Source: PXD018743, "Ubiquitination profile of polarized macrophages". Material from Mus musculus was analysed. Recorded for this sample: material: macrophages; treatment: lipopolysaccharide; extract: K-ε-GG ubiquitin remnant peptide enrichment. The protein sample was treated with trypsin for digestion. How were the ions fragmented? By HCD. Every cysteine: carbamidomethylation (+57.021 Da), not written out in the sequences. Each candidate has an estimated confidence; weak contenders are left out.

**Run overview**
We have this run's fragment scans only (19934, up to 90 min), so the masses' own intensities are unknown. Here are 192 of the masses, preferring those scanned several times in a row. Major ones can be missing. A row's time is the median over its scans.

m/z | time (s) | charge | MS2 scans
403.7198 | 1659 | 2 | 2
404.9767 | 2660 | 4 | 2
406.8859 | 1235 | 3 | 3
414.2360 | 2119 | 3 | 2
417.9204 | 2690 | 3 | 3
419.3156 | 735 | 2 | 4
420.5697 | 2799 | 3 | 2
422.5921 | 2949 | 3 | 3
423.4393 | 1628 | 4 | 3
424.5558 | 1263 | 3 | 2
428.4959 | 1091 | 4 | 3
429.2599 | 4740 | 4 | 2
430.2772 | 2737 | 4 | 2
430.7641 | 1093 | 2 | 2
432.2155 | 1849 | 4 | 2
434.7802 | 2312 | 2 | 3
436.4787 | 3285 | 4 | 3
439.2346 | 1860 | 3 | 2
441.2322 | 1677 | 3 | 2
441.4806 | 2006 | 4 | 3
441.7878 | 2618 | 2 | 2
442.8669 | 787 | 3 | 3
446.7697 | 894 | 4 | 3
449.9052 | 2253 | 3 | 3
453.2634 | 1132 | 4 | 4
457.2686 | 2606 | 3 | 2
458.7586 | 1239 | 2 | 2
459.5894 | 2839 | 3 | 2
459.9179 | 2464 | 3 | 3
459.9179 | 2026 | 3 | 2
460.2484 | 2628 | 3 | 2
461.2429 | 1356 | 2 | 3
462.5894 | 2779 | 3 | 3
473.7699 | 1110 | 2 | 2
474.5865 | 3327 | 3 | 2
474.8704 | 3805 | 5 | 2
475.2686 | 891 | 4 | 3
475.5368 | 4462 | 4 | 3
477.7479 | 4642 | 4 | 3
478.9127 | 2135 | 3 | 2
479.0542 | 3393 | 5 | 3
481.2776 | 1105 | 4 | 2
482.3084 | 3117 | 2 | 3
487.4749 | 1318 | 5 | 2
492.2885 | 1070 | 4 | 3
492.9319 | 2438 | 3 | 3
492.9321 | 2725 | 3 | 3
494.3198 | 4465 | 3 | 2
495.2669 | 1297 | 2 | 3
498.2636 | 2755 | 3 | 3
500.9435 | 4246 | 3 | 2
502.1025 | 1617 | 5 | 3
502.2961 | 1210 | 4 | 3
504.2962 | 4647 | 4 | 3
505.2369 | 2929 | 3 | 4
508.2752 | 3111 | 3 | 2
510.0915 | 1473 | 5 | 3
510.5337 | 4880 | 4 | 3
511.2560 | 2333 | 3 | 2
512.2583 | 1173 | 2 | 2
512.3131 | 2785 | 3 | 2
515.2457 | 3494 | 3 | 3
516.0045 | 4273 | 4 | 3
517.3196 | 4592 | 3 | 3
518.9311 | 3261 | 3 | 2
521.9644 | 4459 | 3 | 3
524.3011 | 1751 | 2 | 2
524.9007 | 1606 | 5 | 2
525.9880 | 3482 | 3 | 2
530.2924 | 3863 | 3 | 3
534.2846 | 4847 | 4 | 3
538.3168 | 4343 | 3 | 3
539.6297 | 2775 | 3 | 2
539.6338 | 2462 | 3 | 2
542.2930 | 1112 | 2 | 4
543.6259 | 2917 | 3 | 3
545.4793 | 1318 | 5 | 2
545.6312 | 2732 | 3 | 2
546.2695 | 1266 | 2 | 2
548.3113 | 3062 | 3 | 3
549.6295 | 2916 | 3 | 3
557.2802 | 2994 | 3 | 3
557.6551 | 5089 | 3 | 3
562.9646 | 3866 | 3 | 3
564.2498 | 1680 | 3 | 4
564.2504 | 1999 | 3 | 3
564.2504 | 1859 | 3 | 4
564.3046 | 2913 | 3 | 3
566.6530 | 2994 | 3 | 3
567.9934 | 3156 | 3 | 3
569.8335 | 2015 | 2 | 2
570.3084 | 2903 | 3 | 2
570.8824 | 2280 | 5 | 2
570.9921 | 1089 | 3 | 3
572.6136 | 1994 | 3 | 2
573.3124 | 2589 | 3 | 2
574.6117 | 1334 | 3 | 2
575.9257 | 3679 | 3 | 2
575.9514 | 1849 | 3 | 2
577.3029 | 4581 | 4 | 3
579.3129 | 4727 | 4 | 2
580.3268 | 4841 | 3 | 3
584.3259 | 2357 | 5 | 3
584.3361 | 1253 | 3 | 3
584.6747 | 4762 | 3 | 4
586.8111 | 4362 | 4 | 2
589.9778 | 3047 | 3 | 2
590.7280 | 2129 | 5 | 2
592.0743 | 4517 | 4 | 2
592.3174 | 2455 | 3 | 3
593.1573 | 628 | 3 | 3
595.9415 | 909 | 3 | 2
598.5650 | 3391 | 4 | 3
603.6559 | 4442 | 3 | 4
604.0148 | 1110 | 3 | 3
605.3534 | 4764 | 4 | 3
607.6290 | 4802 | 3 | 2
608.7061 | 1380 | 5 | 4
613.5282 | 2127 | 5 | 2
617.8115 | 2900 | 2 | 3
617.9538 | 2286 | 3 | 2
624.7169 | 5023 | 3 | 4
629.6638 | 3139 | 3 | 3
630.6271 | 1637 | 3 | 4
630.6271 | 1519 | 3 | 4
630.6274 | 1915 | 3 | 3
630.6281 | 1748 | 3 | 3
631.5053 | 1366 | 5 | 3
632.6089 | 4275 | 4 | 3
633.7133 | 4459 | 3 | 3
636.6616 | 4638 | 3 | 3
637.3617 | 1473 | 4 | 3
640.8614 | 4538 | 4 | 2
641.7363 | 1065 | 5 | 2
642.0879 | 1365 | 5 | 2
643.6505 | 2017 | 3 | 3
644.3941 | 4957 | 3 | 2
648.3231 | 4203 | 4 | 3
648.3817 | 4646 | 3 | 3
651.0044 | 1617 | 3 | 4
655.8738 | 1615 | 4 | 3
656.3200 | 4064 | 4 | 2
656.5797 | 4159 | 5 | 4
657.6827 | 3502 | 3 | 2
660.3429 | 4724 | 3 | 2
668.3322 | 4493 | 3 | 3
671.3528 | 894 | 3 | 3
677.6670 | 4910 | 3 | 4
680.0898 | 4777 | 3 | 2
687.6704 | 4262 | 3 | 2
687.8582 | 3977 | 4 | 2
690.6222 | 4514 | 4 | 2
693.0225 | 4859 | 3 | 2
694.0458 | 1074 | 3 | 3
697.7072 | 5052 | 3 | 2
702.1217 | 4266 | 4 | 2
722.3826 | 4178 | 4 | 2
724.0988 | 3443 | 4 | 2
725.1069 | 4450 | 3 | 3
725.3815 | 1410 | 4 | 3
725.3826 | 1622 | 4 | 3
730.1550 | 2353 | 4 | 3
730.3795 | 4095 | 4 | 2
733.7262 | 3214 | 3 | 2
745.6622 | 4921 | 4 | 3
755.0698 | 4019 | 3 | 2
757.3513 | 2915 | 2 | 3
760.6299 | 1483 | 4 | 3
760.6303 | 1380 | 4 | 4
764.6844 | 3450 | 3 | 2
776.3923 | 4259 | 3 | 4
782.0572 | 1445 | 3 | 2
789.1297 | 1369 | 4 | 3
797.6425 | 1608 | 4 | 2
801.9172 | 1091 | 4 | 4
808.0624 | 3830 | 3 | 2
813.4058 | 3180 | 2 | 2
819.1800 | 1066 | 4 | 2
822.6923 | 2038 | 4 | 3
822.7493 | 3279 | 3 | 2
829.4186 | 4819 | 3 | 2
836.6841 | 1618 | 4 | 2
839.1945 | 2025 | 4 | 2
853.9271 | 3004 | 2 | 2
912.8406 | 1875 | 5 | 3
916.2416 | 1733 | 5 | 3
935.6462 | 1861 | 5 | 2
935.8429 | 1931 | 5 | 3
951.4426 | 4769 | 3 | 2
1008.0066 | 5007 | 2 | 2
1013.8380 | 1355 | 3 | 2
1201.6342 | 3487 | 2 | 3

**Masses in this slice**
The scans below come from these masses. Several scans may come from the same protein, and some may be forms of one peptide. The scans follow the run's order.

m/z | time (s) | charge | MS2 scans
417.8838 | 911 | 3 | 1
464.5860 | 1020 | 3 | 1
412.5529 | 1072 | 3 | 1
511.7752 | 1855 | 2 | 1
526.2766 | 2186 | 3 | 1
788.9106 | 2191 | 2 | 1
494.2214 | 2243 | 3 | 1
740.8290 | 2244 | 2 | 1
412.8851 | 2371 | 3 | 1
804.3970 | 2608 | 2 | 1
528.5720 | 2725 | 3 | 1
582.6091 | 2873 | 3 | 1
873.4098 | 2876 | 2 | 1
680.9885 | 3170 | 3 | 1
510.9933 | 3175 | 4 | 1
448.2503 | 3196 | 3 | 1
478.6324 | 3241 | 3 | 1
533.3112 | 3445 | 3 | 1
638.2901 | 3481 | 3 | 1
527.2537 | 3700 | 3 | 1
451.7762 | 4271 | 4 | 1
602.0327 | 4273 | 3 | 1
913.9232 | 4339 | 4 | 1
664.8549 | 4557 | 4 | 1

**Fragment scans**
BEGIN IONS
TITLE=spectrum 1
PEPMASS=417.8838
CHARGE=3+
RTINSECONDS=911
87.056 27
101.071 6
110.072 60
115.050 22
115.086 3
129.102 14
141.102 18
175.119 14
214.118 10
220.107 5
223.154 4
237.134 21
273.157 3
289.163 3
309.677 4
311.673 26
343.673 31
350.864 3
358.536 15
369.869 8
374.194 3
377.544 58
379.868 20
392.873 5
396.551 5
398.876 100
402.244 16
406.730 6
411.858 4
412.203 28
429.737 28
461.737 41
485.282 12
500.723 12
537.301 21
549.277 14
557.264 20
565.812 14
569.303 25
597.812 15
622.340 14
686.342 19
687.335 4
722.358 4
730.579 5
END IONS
Leading candidate: SK[+114.0429]VHHM[+15.9949]LNR
Probability correct: 99%
Matched peaks: 87.056 = immonium N, 110.072 = immonium H, 175.119 = y1, 289.163 = y2, 311.673 = y5-64^2, 343.673 = y5^2, 374.194 = int VHH, 396.551 = parent-64^3, 402.244 = y3, 412.203 = y6^2, 429.737 = y7-64^2, 461.737 = y7^2, 485.282 = y4-64, 549.277 = y4, 622.340 = y5-64, 686.342 = y5

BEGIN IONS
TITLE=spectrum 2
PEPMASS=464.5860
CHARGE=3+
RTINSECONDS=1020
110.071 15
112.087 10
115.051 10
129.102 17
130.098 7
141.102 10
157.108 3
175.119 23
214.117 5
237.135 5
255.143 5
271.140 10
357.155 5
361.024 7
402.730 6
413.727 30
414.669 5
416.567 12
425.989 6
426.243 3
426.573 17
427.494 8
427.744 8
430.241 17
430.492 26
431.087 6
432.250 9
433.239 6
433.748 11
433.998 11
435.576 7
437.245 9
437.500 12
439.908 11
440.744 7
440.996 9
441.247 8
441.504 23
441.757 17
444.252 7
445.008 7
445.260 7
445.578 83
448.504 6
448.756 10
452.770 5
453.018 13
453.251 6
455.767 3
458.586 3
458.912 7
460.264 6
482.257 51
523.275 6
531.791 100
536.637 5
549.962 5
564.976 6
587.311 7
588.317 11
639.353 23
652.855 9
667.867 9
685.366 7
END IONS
Against scan 1, this peptide measures about 140.11 Da heavier. Shared peaks include that scan's y1. Moved by the same mass, divided by the ion's charge: scan 1's y5^2 to 413.727 (y6^2 here), y6^2 to 482.257 (y7^2 here), y7^2 to 531.791 (y8^2 here).
Leading candidate: SK[+114.0429]VHHMLNRR
Probability correct: 95%
Matched peaks: 110.071 = immonium H, 112.087 = immonium R-17, 157.108 = y1-18, 175.119 = y1, 413.727 = y6^2, 435.576 = y9^3, 445.260 = y3, 458.586 = parent-18^3, 458.912 = parent-17^3, 482.257 = y7^2, 523.275 = y8-17^2, 531.791 = y8^2, 652.855 = y9^2

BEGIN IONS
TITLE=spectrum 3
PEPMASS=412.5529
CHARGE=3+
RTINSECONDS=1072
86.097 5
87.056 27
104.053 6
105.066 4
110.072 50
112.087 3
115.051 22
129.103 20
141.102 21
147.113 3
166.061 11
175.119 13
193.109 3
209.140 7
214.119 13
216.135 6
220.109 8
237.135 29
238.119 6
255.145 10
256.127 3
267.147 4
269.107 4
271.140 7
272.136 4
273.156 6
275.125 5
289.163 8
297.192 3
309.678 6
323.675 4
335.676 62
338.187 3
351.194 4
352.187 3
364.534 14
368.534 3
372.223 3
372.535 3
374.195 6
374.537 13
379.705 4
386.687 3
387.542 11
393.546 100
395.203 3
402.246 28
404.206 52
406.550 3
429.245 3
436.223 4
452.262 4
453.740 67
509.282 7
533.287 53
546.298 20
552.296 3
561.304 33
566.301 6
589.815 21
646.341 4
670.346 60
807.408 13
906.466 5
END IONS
Compared with scan 1, this peptide measures about 15.99 Da lighter. The peaks in common include that scan's y1, y2 and y3. Shifted by that mass, divided by the ion's charge: that scan's y4 to 533.287, y5 to 670.346, y5^2 to 335.676, y6^2 to 404.206, y7^2 to 453.740.
Leading candidate: SK[+114.0429]VHHMLNR
Probability correct: 99%
Matched peaks: 86.097 = immonium L/I, 87.056 = immonium N, 104.053 = immonium M, 110.072 = immonium H, 112.087 = immonium R-17, 175.119 = y1, 209.140 = int VH-28, 237.135 = int VH, 267.147 = y4^2, 269.107 = int HM, 272.136 = y2-17, 275.125 = int HH, 289.163 = y2, 335.676 = y5^2, 352.187 = b5^2, 374.195 = int VHH, 402.246 = y3, 404.206 = y6^2, 406.550 = parent-18^3, 429.245 = b3, 453.740 = y7^2, 533.287 = y4, 566.301 = b4, 670.346 = y5, 807.408 = y6, 906.466 = y7

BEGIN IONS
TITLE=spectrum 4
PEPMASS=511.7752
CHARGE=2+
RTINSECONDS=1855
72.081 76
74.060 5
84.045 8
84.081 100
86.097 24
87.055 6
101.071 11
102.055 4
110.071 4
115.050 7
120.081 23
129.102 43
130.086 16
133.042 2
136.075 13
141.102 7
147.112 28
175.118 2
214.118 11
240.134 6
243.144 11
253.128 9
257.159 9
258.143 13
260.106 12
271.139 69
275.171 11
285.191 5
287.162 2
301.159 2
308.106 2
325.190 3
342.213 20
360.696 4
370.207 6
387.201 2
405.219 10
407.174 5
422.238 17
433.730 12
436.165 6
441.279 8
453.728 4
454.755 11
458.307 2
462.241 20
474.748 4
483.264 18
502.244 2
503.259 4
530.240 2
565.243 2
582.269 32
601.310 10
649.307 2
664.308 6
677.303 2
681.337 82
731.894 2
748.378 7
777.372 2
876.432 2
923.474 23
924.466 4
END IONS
Leading candidate: VK[+114.0429]VCFQK
Probability correct: 99%
Matched peaks: 72.081 = immonium V, 84.045 = immonium Q-17, 84.081 = immonium K-17, 101.071 = immonium Q, 120.081 = immonium F, 129.102 = y1-18, 130.086 = y1-17, 133.042 = immonium C(cam), 147.112 = y1, 257.159 = y2-18, 258.143 = y2-17, 260.106 = int VC, 275.171 = y2, 301.159 = b4^2, 308.106 = int CF, 325.190 = b2-17, 342.213 = b2, 407.174 = int VCF, 422.238 = y3, 436.165 = int CFQ, 441.279 = b3, 453.728 = y6-17^2, 462.241 = y6^2, 502.244 = int K[+114.0429]VC, 503.259 = parent-17^2, 565.243 = y4-17, 582.269 = y4, 601.310 = b4, 649.307 = int K[+114.0429]VCF, 664.308 = y5-17, 681.337 = y5, 748.378 = b5, 876.432 = b6, 923.474 = y6

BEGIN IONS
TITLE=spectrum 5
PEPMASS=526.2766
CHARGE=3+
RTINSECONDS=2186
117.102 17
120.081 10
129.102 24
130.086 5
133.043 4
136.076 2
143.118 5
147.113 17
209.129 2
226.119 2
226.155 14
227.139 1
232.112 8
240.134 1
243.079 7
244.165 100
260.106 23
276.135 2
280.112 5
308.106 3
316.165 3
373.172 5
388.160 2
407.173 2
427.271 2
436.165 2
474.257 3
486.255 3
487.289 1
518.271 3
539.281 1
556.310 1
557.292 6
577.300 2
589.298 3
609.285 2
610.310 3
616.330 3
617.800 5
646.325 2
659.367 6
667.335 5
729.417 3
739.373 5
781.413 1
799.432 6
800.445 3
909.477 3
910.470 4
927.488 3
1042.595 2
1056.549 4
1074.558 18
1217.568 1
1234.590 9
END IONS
Leading candidate: VCFQK[+114.0429]ALEKDPK
Probability correct: 99%
Matched peaks: 120.081 = immonium F, 129.102 = y1-18, 130.086 = y1-17, 133.043 = immonium C(cam), 147.113 = y1, 226.155 = y2-18, 227.139 = y2-17, 232.112 = a2, 244.165 = y2, 260.106 = b2, 276.135 = int FQ, 280.112 = int CF-28, 308.106 = int CF, 373.172 = int EKD, 407.173 = b3, 436.165 = int CFQ, 486.255 = int LEKD, 487.289 = y4, 518.271 = int FQK[+114.0429], 556.310 = int K[+114.0429]ALE, 616.330 = y5, 659.367 = y10^2, 667.335 = b10^2, 729.417 = y6, 739.373 = y11^2, 800.445 = y7, 1042.595 = y8

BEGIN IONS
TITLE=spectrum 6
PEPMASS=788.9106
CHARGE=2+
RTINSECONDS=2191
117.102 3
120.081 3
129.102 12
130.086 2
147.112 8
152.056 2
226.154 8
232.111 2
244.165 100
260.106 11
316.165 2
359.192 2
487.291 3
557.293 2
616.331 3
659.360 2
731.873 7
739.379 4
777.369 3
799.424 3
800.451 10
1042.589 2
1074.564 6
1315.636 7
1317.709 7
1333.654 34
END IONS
The same neutral mass as scan 5, in a different charge state and at about the same time. Shared peaks include scan 5's y1, y2, y4, y5, y7, y8, y10^2 and y11^2.
Leading candidate: VCFQK[+114.0429]ALEKDPK
Probability correct: 99%
Matched peaks: 120.081 = immonium F, 129.102 = y1-18, 130.086 = y1-17, 147.112 = y1, 226.154 = y2-18, 232.111 = a2, 244.165 = y2, 260.106 = b2, 359.192 = y3, 487.291 = y4, 616.331 = y5, 659.360 = y10^2, 739.379 = y11^2, 777.369 = b5, 800.451 = y7, 1042.589 = y8, 1315.636 = b10-18, 1317.709 = y10, 1333.654 = b10

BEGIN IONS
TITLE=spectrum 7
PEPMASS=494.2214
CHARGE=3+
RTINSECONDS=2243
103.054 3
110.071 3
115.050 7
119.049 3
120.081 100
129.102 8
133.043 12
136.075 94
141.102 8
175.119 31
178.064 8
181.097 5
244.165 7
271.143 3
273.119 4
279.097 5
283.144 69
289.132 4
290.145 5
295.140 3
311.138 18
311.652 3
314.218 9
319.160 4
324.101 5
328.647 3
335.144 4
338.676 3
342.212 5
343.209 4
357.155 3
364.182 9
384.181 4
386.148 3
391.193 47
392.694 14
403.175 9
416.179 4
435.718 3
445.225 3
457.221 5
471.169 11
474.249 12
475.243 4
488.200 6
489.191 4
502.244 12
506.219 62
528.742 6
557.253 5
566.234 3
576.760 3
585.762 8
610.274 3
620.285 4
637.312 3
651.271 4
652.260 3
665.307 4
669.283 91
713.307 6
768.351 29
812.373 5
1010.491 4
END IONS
Leading candidate: FYCK[+114.0429]VYDTDR
Probability correct: 99%
Matched peaks: 120.081 = immonium F, 133.043 = immonium C(cam), 136.075 = immonium Y, 175.119 = y1, 273.119 = y2-17, 279.097 = int YD, 283.144 = a2, 290.145 = y2, 311.138 = b2, 314.218 = int K[+114.0429]V-28, 324.101 = int YC, 335.144 = y5^2, 342.212 = int K[+114.0429]V, 357.155 = b4^2, 391.193 = y3, 403.175 = int CK[+114.0429], 471.169 = b3, 489.191 = y4-17, 502.244 = int CK[+114.0429]V, 506.219 = y4, 566.234 = int YCK[+114.0429], 576.760 = y8-18^2, 585.762 = y8^2, 651.271 = y5-18, 652.260 = y5-17, 665.307 = int YCK[+114.0429]V, 669.283 = y5, 713.307 = b4, 768.351 = y6, 812.373 = b5, 1010.491 = y7

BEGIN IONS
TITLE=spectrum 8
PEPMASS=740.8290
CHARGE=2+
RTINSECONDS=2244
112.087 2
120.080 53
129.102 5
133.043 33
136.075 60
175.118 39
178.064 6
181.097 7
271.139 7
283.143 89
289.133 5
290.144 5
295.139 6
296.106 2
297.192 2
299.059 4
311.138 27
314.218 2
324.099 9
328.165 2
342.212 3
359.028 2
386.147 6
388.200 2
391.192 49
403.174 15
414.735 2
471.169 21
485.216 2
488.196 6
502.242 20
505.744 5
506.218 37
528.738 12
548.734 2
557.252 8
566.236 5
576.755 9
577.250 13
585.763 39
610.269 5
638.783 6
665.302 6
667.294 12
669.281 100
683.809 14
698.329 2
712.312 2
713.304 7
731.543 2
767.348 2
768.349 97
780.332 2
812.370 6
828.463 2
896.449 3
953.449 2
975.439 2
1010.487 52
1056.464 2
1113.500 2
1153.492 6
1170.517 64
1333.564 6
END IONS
Same neutral mass as scan 7, in a different charge state and at about the same time. Shared peaks include that scan's y1, y2, y3, y4, y5, y6, y7 and y8^2.
Leading candidate: FYCK[+114.0429]VYDTDR
Probability correct: 99%
Matched peaks: 112.087 = immonium R-17, 120.080 = immonium F, 133.043 = immonium C(cam), 136.075 = immonium Y, 175.118 = y1, 283.143 = a2, 290.144 = y2, 296.106 = int YC-28, 311.138 = b2, 314.218 = int K[+114.0429]V-28, 324.099 = int YC, 342.212 = int K[+114.0429]V, 391.192 = y3, 403.174 = int CK[+114.0429], 471.169 = b3, 502.242 = int CK[+114.0429]V, 505.744 = y7^2, 506.218 = y4, 566.236 = int YCK[+114.0429], 576.755 = y8-18^2, 577.250 = y8-17^2, 585.763 = y8^2, 665.302 = int YCK[+114.0429]V, 667.294 = y9^2, 669.281 = y5, 713.304 = b4, 768.349 = y6, 812.370 = b5, 975.439 = b6, 1010.487 = y7, 1153.492 = y8-17, 1170.517 = y8

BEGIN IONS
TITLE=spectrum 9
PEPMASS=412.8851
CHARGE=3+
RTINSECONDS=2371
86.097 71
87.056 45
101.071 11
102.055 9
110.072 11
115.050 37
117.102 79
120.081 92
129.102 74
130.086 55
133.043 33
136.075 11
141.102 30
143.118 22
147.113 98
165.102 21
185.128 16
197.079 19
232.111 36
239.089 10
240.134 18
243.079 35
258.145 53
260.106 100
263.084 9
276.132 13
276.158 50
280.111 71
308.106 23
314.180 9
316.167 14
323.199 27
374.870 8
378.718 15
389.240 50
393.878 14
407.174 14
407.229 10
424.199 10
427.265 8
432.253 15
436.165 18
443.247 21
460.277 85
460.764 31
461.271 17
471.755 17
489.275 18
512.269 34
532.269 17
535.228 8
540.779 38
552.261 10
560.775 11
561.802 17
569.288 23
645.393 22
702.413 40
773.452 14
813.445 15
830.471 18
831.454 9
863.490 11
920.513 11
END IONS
Compared with scan 6, this peptide measures about 340.17 Da lighter. Recurring here: scan 6's b2 and y1. Moved by the same mass, divided by the ion's charge: scan 6's y5 to 276.158 (y2 here), y7 to 460.277 (y4 here), y8 to 702.413 (y5 here), y10^2 to 489.275 (y7^2 here), y11^2 to 569.288 (y8^2 here).
Leading candidate: VCFQK[+114.0429]ALEK
Probability correct: 99%
Matched peaks: 86.097 = immonium L/I, 101.071 = immonium Q, 102.055 = immonium E, 120.081 = immonium F, 129.102 = y1-18, 130.086 = y1-17, 133.043 = immonium C(cam), 147.113 = y1, 185.128 = int AL, 232.111 = a2, 258.145 = y2-18, 260.106 = b2, 276.132 = int FQ, 276.158 = y2, 280.111 = int CF-28, 308.106 = int CF, 314.180 = int K[+114.0429]A, 389.240 = y3, 407.174 = b3, 407.229 = y6-17^2, 427.265 = int K[+114.0429]AL, 436.165 = int CFQ, 443.247 = y4-17, 460.277 = y4, 489.275 = y7^2, 535.228 = b4, 560.775 = y8-17^2, 569.288 = y8^2, 702.413 = y5, 813.445 = y6-17, 830.471 = y6

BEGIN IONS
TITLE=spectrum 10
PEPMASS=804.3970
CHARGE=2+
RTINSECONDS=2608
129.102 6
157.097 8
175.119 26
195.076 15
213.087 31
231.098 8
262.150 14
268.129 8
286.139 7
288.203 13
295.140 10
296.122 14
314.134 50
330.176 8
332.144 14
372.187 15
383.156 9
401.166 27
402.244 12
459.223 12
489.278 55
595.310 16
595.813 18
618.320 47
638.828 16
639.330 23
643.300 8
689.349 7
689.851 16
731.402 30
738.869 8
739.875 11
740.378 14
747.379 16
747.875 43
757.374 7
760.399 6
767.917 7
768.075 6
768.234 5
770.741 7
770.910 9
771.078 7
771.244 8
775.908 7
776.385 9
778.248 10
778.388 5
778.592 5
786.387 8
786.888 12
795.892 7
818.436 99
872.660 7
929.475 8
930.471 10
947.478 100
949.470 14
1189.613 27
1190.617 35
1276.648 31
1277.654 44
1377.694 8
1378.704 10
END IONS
Leading candidate: [+42.0106]-STTSK[+114.0429]ESLESNLR
Probability correct: 99%
Matched peaks: 175.119 = y1, 213.087 = b2-18, 231.098 = b2, 288.203 = y2, 314.134 = b3-18, 330.176 = int SK[+114.0429], 332.144 = b3, 372.187 = int K[+114.0429]E, 401.166 = b4-18, 402.244 = y3, 459.223 = int SK[+114.0429]E, 489.278 = y4, 595.310 = y9^2, 595.813 = y9^2 13C, 618.320 = y5, 638.828 = y10^2, 639.330 = y10^2 13C, 643.300 = b5-18, 689.349 = y11^2, 731.402 = y6, 739.875 = y12^2, 740.378 = y12^2 13C, 795.892 = parent-17^2, 818.436 = y7, 929.475 = y8-18, 947.478 = y8, 1189.613 = y9, 1190.617 = y9 13C, 1276.648 = y10, 1277.654 = y10 13C, 1377.694 = y11, 1378.704 = y11 13C

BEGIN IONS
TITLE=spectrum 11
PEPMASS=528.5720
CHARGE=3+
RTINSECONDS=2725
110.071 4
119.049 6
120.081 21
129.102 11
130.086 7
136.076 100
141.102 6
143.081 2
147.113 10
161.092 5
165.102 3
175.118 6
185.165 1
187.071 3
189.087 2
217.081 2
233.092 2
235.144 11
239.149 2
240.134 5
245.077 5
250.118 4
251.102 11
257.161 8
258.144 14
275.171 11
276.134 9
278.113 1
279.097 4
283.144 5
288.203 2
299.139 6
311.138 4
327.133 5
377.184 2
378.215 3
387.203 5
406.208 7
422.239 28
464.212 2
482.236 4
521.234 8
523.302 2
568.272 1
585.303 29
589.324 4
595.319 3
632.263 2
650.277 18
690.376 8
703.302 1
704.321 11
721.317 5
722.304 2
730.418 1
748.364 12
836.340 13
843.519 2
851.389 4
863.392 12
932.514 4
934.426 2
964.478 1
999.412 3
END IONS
Leading candidate: K[+114.0429]YDEADYYFQK
Probability correct: 99%
Matched peaks: 120.081 = immonium F, 129.102 = y1-18, 130.086 = y1-17, 136.076 = immonium Y, 147.113 = y1, 187.071 = int AD, 217.081 = int DE-28, 245.077 = int DE, 251.102 = int YD-28, 257.161 = y2-18, 258.144 = y2-17, 275.171 = y2, 276.134 = int FQ, 279.097 = int YD, 283.144 = int YF-28, 299.139 = int YY-28, 311.138 = int YF, 327.133 = int YY, 378.215 = a2, 406.208 = b2, 422.239 = y3, 521.234 = b3, 568.272 = y4-17, 585.303 = y4, 632.263 = b4-18, 650.277 = b4, 703.302 = b5-18, 721.317 = b5, 748.364 = y5, 836.340 = b6, 863.392 = y6, 934.426 = y7, 999.412 = b7

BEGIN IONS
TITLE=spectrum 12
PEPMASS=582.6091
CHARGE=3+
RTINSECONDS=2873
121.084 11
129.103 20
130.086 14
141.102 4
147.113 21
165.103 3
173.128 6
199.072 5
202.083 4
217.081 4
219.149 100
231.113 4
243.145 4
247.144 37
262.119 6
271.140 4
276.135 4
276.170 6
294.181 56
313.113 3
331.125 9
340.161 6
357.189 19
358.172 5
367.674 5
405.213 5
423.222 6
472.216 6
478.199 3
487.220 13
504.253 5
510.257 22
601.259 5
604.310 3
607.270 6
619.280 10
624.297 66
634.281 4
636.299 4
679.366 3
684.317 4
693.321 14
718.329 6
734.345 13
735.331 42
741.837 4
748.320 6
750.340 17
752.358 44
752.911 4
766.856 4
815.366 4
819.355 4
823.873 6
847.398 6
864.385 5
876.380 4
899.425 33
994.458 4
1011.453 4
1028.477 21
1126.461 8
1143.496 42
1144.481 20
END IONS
Leading candidate: VFNK[+114.0429]DEFQNSEFK
Probability correct: 99%
Matched peaks: 129.103 = y1-18, 130.086 = y1-17, 147.113 = y1, 199.072 = int SE-18, 202.083 = int NS, 217.081 = int SE, 219.149 = a2, 247.144 = b2, 262.119 = int FN, 276.135 = int FQ, 276.170 = y2-18, 294.181 = y2, 313.113 = int NSE-18, 331.125 = int NSE, 357.189 = int NK[+114.0429], 358.172 = int K[+114.0429]D, 367.674 = y6-18^2, 405.213 = y3-18, 423.222 = y3, 472.216 = int NK[+114.0429]D, 504.253 = int FNK[+114.0429], 510.257 = y4, 601.259 = int NK[+114.0429]DE, 607.270 = y5-17, 619.280 = int FNK[+114.0429]D, 624.297 = y5, 634.281 = int K[+114.0429]DEF, 684.317 = y10-18^2, 693.321 = y10^2, 734.345 = y6-18, 735.331 = y6-17, 750.340 = y11^2, 752.358 = y6, 815.366 = y12-17^2, 823.873 = y12^2, 847.398 = b6, 899.425 = y7, 994.458 = b7, 1028.477 = y8, 1126.461 = y9-17, 1143.496 = y9

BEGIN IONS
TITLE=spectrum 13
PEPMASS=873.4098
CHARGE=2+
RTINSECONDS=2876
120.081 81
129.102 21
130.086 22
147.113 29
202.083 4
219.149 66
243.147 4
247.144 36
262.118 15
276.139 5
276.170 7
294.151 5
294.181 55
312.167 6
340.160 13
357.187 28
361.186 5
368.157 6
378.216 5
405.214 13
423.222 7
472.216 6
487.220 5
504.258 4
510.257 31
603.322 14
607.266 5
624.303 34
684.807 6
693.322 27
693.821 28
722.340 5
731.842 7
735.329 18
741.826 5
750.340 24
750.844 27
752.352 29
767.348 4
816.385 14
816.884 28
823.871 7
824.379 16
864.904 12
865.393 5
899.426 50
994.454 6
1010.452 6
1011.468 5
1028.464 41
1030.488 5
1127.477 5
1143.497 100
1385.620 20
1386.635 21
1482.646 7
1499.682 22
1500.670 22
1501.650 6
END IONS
Same neutral mass as scan 12, at another charge and at about the same time. The peaks in common include that scan's y5, y6, y7, y8, y9, y10^2, y11^2 and y12^2.
Leading candidate: VFNK[+114.0429]DEFQNSEFK
Probability correct: 99%
Matched peaks: 120.081 = immonium F, 129.102 = y1-18, 130.086 = y1-17, 147.113 = y1, 202.083 = int NS, 219.149 = a2, 247.144 = b2, 262.118 = int FN, 276.170 = y2-18, 294.181 = y2, 357.187 = int NK[+114.0429], 361.186 = b3, 405.214 = y3-18, 423.222 = y3, 472.216 = int NK[+114.0429]D, 504.258 = int FNK[+114.0429], 510.257 = y4, 603.322 = b4, 607.266 = y5-17, 624.303 = y5, 684.807 = y10-17^2, 693.322 = y10^2, 693.821 = y10^2 13C, 735.329 = y6-17, 741.826 = y11-17^2, 750.340 = y11^2, 750.844 = y11^2 13C, 752.352 = y6, 823.871 = y12^2, 864.904 = parent-17^2, 899.426 = y7, 994.454 = b7, 1010.452 = y8-18, 1028.464 = y8, 1143.497 = y9, 1385.620 = y10, 1386.635 = y10 13C, 1482.646 = y11-17, 1499.682 = y11

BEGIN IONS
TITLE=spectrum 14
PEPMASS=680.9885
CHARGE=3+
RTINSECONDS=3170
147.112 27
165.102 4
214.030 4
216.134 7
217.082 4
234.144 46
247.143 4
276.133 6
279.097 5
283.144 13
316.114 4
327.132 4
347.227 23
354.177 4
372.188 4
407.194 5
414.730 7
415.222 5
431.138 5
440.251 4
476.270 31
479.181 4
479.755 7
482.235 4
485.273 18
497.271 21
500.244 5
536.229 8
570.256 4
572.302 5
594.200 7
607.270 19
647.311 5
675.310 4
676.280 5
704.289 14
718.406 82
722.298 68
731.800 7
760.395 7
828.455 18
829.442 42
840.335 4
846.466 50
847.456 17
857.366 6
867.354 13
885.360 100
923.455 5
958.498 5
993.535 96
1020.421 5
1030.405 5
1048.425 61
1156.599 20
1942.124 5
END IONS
Leading candidate: KYDEADYYFQK[+114.0429]ELSK
Probability correct: 99%
Matched peaks: 147.112 = y1, 216.134 = y2-18, 234.144 = y2, 276.133 = int FQ, 279.097 = int YD, 316.114 = int DEA, 327.132 = int YY, 347.227 = y3, 354.177 = int K[+114.0429]E-18, 372.188 = int K[+114.0429]E, 407.194 = b3, 414.730 = y6-18^2, 415.222 = y6-17^2, 431.138 = int DEAD, 476.270 = y4, 482.235 = int QK[+114.0429]E-18, 485.273 = int K[+114.0429]EL, 497.271 = y7^2, 500.244 = int QK[+114.0429]E, 536.229 = b4, 572.302 = int K[+114.0429]ELS, 607.270 = b5, 647.311 = int FQK[+114.0429]E, 675.310 = parent-17^3, 704.289 = b6-18, 718.406 = y5, 722.298 = b6, 828.455 = y6-18, 829.442 = y6-17, 846.466 = y6, 857.366 = a7, 867.354 = b7-18, 885.360 = b7, 993.535 = y7, 1030.405 = b8-18, 1048.425 = b8, 1156.599 = y8

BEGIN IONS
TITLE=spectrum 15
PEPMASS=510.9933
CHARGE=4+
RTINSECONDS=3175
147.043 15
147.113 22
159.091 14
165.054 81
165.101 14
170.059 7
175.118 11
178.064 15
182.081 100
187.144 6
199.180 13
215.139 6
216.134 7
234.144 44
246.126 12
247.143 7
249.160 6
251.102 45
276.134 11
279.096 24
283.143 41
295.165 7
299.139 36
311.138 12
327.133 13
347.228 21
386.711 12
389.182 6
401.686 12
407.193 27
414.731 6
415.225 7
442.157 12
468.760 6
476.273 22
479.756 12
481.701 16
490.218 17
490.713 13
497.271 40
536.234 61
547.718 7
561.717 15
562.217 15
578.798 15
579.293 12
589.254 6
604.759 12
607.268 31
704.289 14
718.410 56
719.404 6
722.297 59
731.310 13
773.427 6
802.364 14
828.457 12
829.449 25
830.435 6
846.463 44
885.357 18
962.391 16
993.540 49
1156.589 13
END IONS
Same neutral mass as scan 14, at another charge and at about the same time. The peaks in common include that scan's y2, y3, y4, y5, y6, y7, y7^2 and y8.
Leading candidate: KYDEADYYFQK[+114.0429]ELSK
Probability correct: 99%
Matched peaks: 147.113 = y1, 216.134 = y2-18, 234.144 = y2, 251.102 = int YD-28, 276.134 = int FQ, 279.096 = int YD, 283.143 = int YF-28, 299.139 = int YY-28, 311.138 = int YF, 327.133 = int YY, 347.228 = y3, 389.182 = b3-18, 407.193 = b3, 414.731 = y6-18^2, 415.225 = y6-17^2, 442.157 = int DYY, 476.273 = y4, 497.271 = y7^2, 536.234 = b4, 578.798 = y8^2, 589.254 = b5-18, 607.268 = b5, 704.289 = b6-18, 718.410 = y5, 722.297 = b6, 828.457 = y6-18, 829.449 = y6-17, 846.463 = y6, 885.357 = b7, 993.540 = y7, 1156.589 = y8

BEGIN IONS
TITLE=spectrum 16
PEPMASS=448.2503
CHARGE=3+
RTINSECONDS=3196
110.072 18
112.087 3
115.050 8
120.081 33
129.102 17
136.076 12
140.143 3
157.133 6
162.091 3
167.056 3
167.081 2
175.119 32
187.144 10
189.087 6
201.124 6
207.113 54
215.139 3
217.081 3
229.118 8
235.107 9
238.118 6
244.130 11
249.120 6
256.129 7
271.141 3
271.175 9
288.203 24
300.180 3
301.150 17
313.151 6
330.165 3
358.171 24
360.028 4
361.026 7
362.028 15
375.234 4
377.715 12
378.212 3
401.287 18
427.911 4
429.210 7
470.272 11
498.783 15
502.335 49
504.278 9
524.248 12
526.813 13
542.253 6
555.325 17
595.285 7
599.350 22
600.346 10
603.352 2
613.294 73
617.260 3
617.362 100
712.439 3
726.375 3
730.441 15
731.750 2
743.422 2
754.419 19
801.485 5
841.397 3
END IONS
Leading candidate: K[+114.0429]DPSAIDTLLR
Probability correct: 99%
Matched peaks: 112.087 = immonium R-17, 175.119 = y1, 187.144 = int TL-28, 189.087 = int DT-28, 201.124 = int ID-28, 215.139 = int TL, 217.081 = int DT, 229.118 = int ID, 238.118 = int PSA-18, 256.129 = int PSA, 271.175 = y2-17, 288.203 = y2, 300.180 = y5-18^2, 330.165 = int IDT, 358.171 = b2, 401.287 = y3, 502.335 = y4, 524.248 = b4-18, 542.253 = b4, 595.285 = b5-18, 599.350 = y5-18, 613.294 = b5, 617.362 = y5, 712.439 = y6-18, 726.375 = b6, 730.441 = y6, 801.485 = y7, 841.397 = b7

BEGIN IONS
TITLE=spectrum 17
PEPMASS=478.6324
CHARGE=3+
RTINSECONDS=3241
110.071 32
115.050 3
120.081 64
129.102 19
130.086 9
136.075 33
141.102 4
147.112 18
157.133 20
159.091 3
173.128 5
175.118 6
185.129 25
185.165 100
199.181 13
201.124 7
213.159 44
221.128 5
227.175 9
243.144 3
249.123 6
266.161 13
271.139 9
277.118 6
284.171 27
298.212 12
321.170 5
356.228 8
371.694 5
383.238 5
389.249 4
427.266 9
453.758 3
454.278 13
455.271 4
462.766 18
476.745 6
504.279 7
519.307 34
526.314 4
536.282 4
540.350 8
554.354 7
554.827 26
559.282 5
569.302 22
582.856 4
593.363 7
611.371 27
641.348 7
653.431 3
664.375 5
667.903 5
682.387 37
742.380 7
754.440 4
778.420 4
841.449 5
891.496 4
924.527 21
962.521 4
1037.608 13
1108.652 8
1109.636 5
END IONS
Leading candidate: VLLALK[+114.0429]LDAVHK
Probability correct: 99%
Matched peaks: 110.071 = immonium H, 129.102 = y1-18, 130.086 = y1-17, 147.112 = y1, 157.133 = int LA-28, 185.129 = int LA, 185.165 = a2, 199.181 = int LL-28, 213.159 = b2, 227.175 = int LL, 266.161 = y2-18, 284.171 = y2, 298.212 = int LLA, 356.228 = int LK[+114.0429], 383.238 = y3, 427.266 = int ALK[+114.0429], 453.758 = y7-18^2, 454.278 = y4, 462.766 = y7^2, 519.307 = y8^2, 540.350 = int LALK[+114.0429], 554.827 = y9^2, 569.302 = y5, 611.371 = y10^2, 664.375 = y6-18, 667.903 = y11^2, 682.387 = y6, 924.527 = y7, 1037.608 = y8, 1108.652 = y9

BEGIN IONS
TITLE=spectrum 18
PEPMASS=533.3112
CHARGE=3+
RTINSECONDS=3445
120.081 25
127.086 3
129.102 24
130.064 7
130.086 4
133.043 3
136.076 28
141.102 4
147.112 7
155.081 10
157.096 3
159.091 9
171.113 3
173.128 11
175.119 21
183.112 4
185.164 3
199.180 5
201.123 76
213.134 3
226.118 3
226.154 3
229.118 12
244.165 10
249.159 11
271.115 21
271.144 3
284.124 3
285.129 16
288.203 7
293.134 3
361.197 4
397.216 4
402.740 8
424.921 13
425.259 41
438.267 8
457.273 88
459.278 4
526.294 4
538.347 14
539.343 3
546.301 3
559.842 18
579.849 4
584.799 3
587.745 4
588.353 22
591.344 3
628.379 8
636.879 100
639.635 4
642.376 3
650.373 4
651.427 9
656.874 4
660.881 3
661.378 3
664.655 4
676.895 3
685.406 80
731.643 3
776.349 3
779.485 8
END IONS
Leading candidate: DLPPGPK[+114.0429]QLLHLR
Probability correct: 99%
Matched peaks: 127.086 = int PG-28, 155.081 = int PG, 175.119 = y1, 201.123 = a2, 213.134 = y3^2, 229.118 = b2, 288.203 = y2, 397.216 = int GPK[+114.0429], 424.921 = y10^3, 425.259 = y3, 457.273 = y11^3, 538.347 = y4, 559.842 = y8^2, 588.353 = y9^2, 636.879 = y10^2, 651.427 = y5, 676.895 = y11-17^2, 685.406 = y11^2, 779.485 = y6

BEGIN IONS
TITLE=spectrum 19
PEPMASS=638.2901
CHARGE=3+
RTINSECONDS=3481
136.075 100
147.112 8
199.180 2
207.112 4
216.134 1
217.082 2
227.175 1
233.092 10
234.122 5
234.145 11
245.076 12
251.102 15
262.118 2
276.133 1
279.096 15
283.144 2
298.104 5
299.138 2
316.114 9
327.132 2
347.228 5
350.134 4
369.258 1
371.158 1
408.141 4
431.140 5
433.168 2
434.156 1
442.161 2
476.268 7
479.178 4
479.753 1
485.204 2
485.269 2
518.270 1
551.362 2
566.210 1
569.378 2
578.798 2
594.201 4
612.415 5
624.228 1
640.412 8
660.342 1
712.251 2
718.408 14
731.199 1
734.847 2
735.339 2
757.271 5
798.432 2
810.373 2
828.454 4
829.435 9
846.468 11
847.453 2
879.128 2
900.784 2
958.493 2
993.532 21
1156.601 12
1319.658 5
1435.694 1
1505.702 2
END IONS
Against scan 14, the neutral mass is about 128.10 Da lighter. Shared peaks include that scan's y1, y2, y3, y4, y5, y6, y7 and y8. Moved by the same mass: that scan's b3 to 279.096 (b2 here), b4 to 408.141 (b3 here), b5 to 479.178 (b4 here), b6 to 594.201 (b5 here), b7 to 757.271 (b6 here).
Leading candidate: YDEADYYFQK[+114.0429]ELSK
Probability correct: 99%
Matched peaks: 136.075 = immonium Y, 147.112 = y1, 216.134 = y2-18, 217.082 = int DE-28, 234.145 = y2, 245.076 = int DE, 251.102 = a2, 276.133 = int FQ, 279.096 = b2, 298.104 = int DEA-18, 299.138 = int YY-28, 316.114 = int DEA, 327.132 = int YY, 347.228 = y3, 350.134 = int ADY, 408.141 = b3, 431.140 = int DEAD, 442.161 = int DYY, 476.268 = y4, 479.178 = b4, 485.269 = int K[+114.0429]EL, 518.270 = int FQK[+114.0429], 566.210 = a5, 578.798 = y8^2, 594.201 = b5, 660.342 = y9^2, 718.408 = y5, 757.271 = b6, 828.454 = y6-18, 829.435 = y6-17, 846.468 = y6, 993.532 = y7, 1156.601 = y8, 1319.658 = y9, 1505.702 = y11

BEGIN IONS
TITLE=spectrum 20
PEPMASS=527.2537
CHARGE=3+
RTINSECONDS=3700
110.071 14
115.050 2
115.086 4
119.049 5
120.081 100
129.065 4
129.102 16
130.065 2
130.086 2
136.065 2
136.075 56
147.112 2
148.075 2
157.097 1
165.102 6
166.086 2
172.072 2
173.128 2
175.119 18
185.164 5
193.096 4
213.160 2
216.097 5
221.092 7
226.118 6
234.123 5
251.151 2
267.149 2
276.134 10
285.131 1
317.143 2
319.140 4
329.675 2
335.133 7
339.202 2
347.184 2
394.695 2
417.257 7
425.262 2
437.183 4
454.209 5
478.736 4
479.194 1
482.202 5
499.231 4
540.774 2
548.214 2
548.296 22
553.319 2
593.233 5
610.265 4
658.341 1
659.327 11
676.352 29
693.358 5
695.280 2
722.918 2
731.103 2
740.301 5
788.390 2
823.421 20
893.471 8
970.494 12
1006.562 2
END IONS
Leading candidate: YGNFQFFQMK[+114.0429]R
Probability correct: 99%
Matched peaks: 120.081 = immonium F, 136.075 = immonium Y, 172.072 = int GN, 175.119 = y1, 193.096 = a2, 221.092 = b2, 276.134 = int FQ, 319.140 = int GNF, 335.133 = b3, 417.257 = y2, 454.209 = a4, 482.202 = b4, 548.296 = y3, 593.233 = b5-17, 610.265 = b5, 658.341 = y4-18, 659.327 = y4-17, 676.352 = y4, 740.301 = b6-17, 823.421 = y5, 970.494 = y6

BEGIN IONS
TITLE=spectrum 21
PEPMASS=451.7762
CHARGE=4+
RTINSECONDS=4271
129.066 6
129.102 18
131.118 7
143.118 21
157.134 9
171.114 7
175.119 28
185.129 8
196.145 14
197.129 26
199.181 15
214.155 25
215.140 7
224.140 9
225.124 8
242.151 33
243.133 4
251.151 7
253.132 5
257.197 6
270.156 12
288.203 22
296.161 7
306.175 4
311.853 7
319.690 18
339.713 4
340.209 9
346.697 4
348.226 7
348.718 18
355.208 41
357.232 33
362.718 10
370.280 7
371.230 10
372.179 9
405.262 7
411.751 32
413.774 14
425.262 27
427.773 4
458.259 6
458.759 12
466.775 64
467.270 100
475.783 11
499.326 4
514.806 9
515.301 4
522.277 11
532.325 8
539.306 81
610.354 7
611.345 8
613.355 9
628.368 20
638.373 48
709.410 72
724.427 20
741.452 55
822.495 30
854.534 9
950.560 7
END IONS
Leading candidate: KKLEELIQLAVNHLR
Probability correct: 99%
Matched peaks: 129.102 = b2^2, 143.118 = int AV-28, 157.134 = int LA-28, 171.114 = int AV, 175.119 = y1, 185.129 = int LA, 214.155 = int IQ-28, 215.140 = int LE-28, 225.124 = int LE-18, 242.151 = int IQ, 243.133 = int LE, 251.151 = int HL, 257.197 = b2, 270.156 = y4^2, 288.203 = y2, 306.175 = b5-17^2, 319.690 = y5^2, 346.697 = y6-17^2, 355.208 = y6^2, 362.718 = b6-17^2, 370.280 = b3, 371.230 = b6^2, 372.179 = int LEE, 411.751 = y7^2, 425.262 = y3, 427.773 = b7^2, 467.270 = y8-17^2, 475.783 = y8^2, 499.326 = b4, 522.277 = y4-17, 532.325 = y9^2, 539.306 = y4, 610.354 = b5-18, 611.345 = b5-17, 628.368 = b5, 638.373 = y5, 709.410 = y6, 724.427 = b6-17, 741.452 = b6, 822.495 = y7, 854.534 = b7, 950.560 = y8

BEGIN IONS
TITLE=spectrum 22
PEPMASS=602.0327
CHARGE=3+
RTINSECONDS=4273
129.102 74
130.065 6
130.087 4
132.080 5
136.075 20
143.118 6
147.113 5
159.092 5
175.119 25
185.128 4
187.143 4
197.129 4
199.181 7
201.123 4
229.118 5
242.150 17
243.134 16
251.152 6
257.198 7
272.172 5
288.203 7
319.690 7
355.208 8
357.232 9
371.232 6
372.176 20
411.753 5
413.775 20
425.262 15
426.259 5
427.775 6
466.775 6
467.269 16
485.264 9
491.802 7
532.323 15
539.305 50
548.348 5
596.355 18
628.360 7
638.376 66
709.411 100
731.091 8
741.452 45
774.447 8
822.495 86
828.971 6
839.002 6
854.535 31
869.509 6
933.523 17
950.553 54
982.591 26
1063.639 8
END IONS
The same neutral mass as scan 21, in a different charge state and at about the same time. Shared peaks include scan 21's y5, y5^2, y6, y6^2, y7, y7^2, y8 and y9^2.
Leading candidate: KKLEELIQLAVNHLR
Probability correct: 99%
Matched peaks: 129.102 = b2^2, 175.119 = y1, 185.128 = int LA, 242.150 = int IQ, 243.134 = int LE, 251.152 = int HL, 257.198 = b2, 288.203 = y2, 319.690 = y5^2, 355.208 = y6^2, 371.232 = b6^2, 372.176 = int LEE, 411.753 = y7^2, 425.262 = y3, 427.775 = b7^2, 467.269 = y8-17^2, 485.264 = int LEEL, 491.802 = b8^2, 532.323 = y9^2, 539.305 = y4, 548.348 = b9^2, 596.355 = parent-17^3, 628.360 = b5, 638.376 = y5, 709.411 = y6, 741.452 = b6, 774.447 = y13^2, 822.495 = y7, 854.535 = b7, 933.523 = y8-17, 950.553 = y8, 982.591 = b8, 1063.639 = y9

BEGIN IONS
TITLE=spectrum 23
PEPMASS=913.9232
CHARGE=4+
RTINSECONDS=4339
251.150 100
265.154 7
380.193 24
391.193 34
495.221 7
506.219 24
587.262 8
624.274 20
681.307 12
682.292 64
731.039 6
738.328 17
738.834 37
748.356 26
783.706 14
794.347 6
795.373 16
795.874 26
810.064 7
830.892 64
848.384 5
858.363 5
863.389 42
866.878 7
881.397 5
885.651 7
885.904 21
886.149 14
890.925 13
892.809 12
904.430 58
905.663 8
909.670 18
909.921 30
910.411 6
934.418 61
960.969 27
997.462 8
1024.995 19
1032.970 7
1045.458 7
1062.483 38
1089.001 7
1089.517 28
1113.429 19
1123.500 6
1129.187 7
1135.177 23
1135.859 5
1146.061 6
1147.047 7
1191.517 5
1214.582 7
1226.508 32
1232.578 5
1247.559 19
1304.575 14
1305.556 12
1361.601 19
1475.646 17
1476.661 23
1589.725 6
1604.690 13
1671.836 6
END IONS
Leading candidate: LHEDESDSEALHILAFLQENGGGQQADK[+114.0429]DSER
Probability correct: 99%
Matched peaks: 251.150 = b2, 380.193 = b3, 391.193 = y3, 495.221 = b4, 506.219 = y4, 587.262 = y9-17^2, 681.307 = y12^2, 682.292 = b12^2, 738.328 = y13^2, 738.834 = b13^2, 748.356 = y5, 783.706 = b21^3, 795.373 = b14^2, 795.874 = b14^2 13C, 830.892 = b15^2, 858.363 = y15-17^2, 863.389 = y6, 866.878 = y15^2, 885.651 = y31^4, 885.904 = y31^4 13C, 886.149 = y31^4 13C2, 904.430 = b16^2, 909.670 = parent-17^4, 909.921 = parent-17^4 13C, 934.418 = y7, 960.969 = b17^2, 1024.995 = b18^2, 1045.458 = y8-17, 1062.483 = y8, 1089.001 = y19^2, 1089.517 = b19^2, 1113.429 = b10, 1226.508 = b11, 1247.559 = y10, 1304.575 = y11, 1361.601 = y12, 1475.646 = y13, 1476.661 = b13, 1589.725 = b14, 1604.690 = y14

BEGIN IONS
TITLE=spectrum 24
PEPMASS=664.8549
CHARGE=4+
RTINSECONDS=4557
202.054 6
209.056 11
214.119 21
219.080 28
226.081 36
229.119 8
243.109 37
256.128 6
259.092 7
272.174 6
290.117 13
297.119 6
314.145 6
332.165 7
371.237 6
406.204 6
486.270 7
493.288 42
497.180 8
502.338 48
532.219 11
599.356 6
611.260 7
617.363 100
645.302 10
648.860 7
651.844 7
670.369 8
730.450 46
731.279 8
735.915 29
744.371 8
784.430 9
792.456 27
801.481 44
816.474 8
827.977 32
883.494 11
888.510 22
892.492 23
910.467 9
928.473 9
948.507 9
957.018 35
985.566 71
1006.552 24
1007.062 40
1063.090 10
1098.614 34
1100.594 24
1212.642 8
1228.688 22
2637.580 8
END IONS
Compared with scan 16, the neutral mass is about 1313.66 Da heavier. Recurring here: scan 16's y4, y5, y6 and y7.
Leading candidate: NQAM[+15.9949]ALVEEALK[+114.0429]KDPSAIDTLLR
Probability correct: 95%
Matched peaks: 219.080 = int AM[+15.9949], 226.081 = b2-17, 229.119 = int VE, 243.109 = b2, 256.128 = int PSA, 259.092 = int EE, 290.117 = int AM[+15.9949]A, 297.119 = b3-17, 314.145 = b3, 332.165 = int M[+15.9949]AL, 371.237 = int K[+114.0429]K, 486.270 = int K[+114.0429]KD, 493.288 = y9^2, 502.338 = y4, 532.219 = b5, 599.356 = y5-18, 617.363 = y5, 645.302 = b6, 730.450 = y6, 735.915 = y12^2, 744.371 = b7, 792.456 = y13^2, 801.481 = y7, 827.977 = y14^2, 883.494 = y15-18^2, 888.510 = y8, 892.492 = y15^2, 928.473 = b16^2, 948.507 = y16-17^2, 957.018 = y16^2, 985.566 = y9, 1006.552 = y17^2, 1007.062 = y17^2 13C, 1063.090 = y18^2, 1098.614 = y19^2, 1100.594 = y10, 1228.688 = y11

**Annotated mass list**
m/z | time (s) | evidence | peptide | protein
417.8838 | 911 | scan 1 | SK[+114.0429]VHHM[+15.9949]LNR | Ifit2
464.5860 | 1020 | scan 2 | SK[+114.0429]VHHMLNRR | Ifit2
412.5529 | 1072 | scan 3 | SK[+114.0429]VHHMLNR | Ifit2
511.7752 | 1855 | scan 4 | VK[+114.0429]VCFQK | Ifit2
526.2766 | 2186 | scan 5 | VCFQK[+114.0429]ALEKDPK | Ifit2
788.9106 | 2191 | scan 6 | VCFQK[+114.0429]ALEKDPK | Ifit2
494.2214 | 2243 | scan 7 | FYCK[+114.0429]VYDTDR | Ifit2
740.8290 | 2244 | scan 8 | FYCK[+114.0429]VYDTDR | Ifit2
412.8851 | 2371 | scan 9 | VCFQK[+114.0429]ALEK | Ifit2
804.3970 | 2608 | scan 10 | [+42.0106]-STTSK[+114.0429]ESLESNLR | a variant or close relative of Ifit2
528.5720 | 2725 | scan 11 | K[+114.0429]YDEADYYFQK | Ifit2
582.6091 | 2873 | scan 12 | VFNK[+114.0429]DEFQNSEFK | Ifit2
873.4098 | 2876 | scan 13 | VFNK[+114.0429]DEFQNSEFK | Ifit2
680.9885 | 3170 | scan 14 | KYDEADYYFQK[+114.0429]ELSK | Ifit2
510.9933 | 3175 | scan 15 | KYDEADYYFQK[+114.0429]ELSK | Ifit2
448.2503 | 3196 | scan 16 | K[+114.0429]DPSAIDTLLR | Ifit2
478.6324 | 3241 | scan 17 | VLLALK[+114.0429]LDAVHK | a variant or close relative of Ifit2
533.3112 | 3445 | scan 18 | DLPPGPK[+114.0429]QLLHLR | Ifit2
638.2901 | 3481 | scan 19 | YDEADYYFQK[+114.0429]ELSK | Ifit2
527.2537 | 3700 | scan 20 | YGNFQFFQMK[+114.0429]R | Ifit2
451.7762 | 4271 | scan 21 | KKLEELIQLAVNHLR | Ifit2
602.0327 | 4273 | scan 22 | KKLEELIQLAVNHLR | Ifit2
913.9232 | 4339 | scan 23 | LHEDESDSEALHILAFLQENGGGQQADK[+114.0429]DSER | Ifit2
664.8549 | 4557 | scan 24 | NQAM[+15.9949]ALVEEALK[+114.0429]KDPSAIDTLLR | Ifit2

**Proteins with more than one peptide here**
- Scans 1, 2, 3, 4, 5, 6, 7, 8, 9, 10, 11, 12, 13, 14, 15, 16, 17, 18, 19, 20, 21, 22, 23 and 24: 18 peptides of Interferon-induced protein with tetratricopeptide repeats 2 (Ifit2, Q64112) or of its close relatives.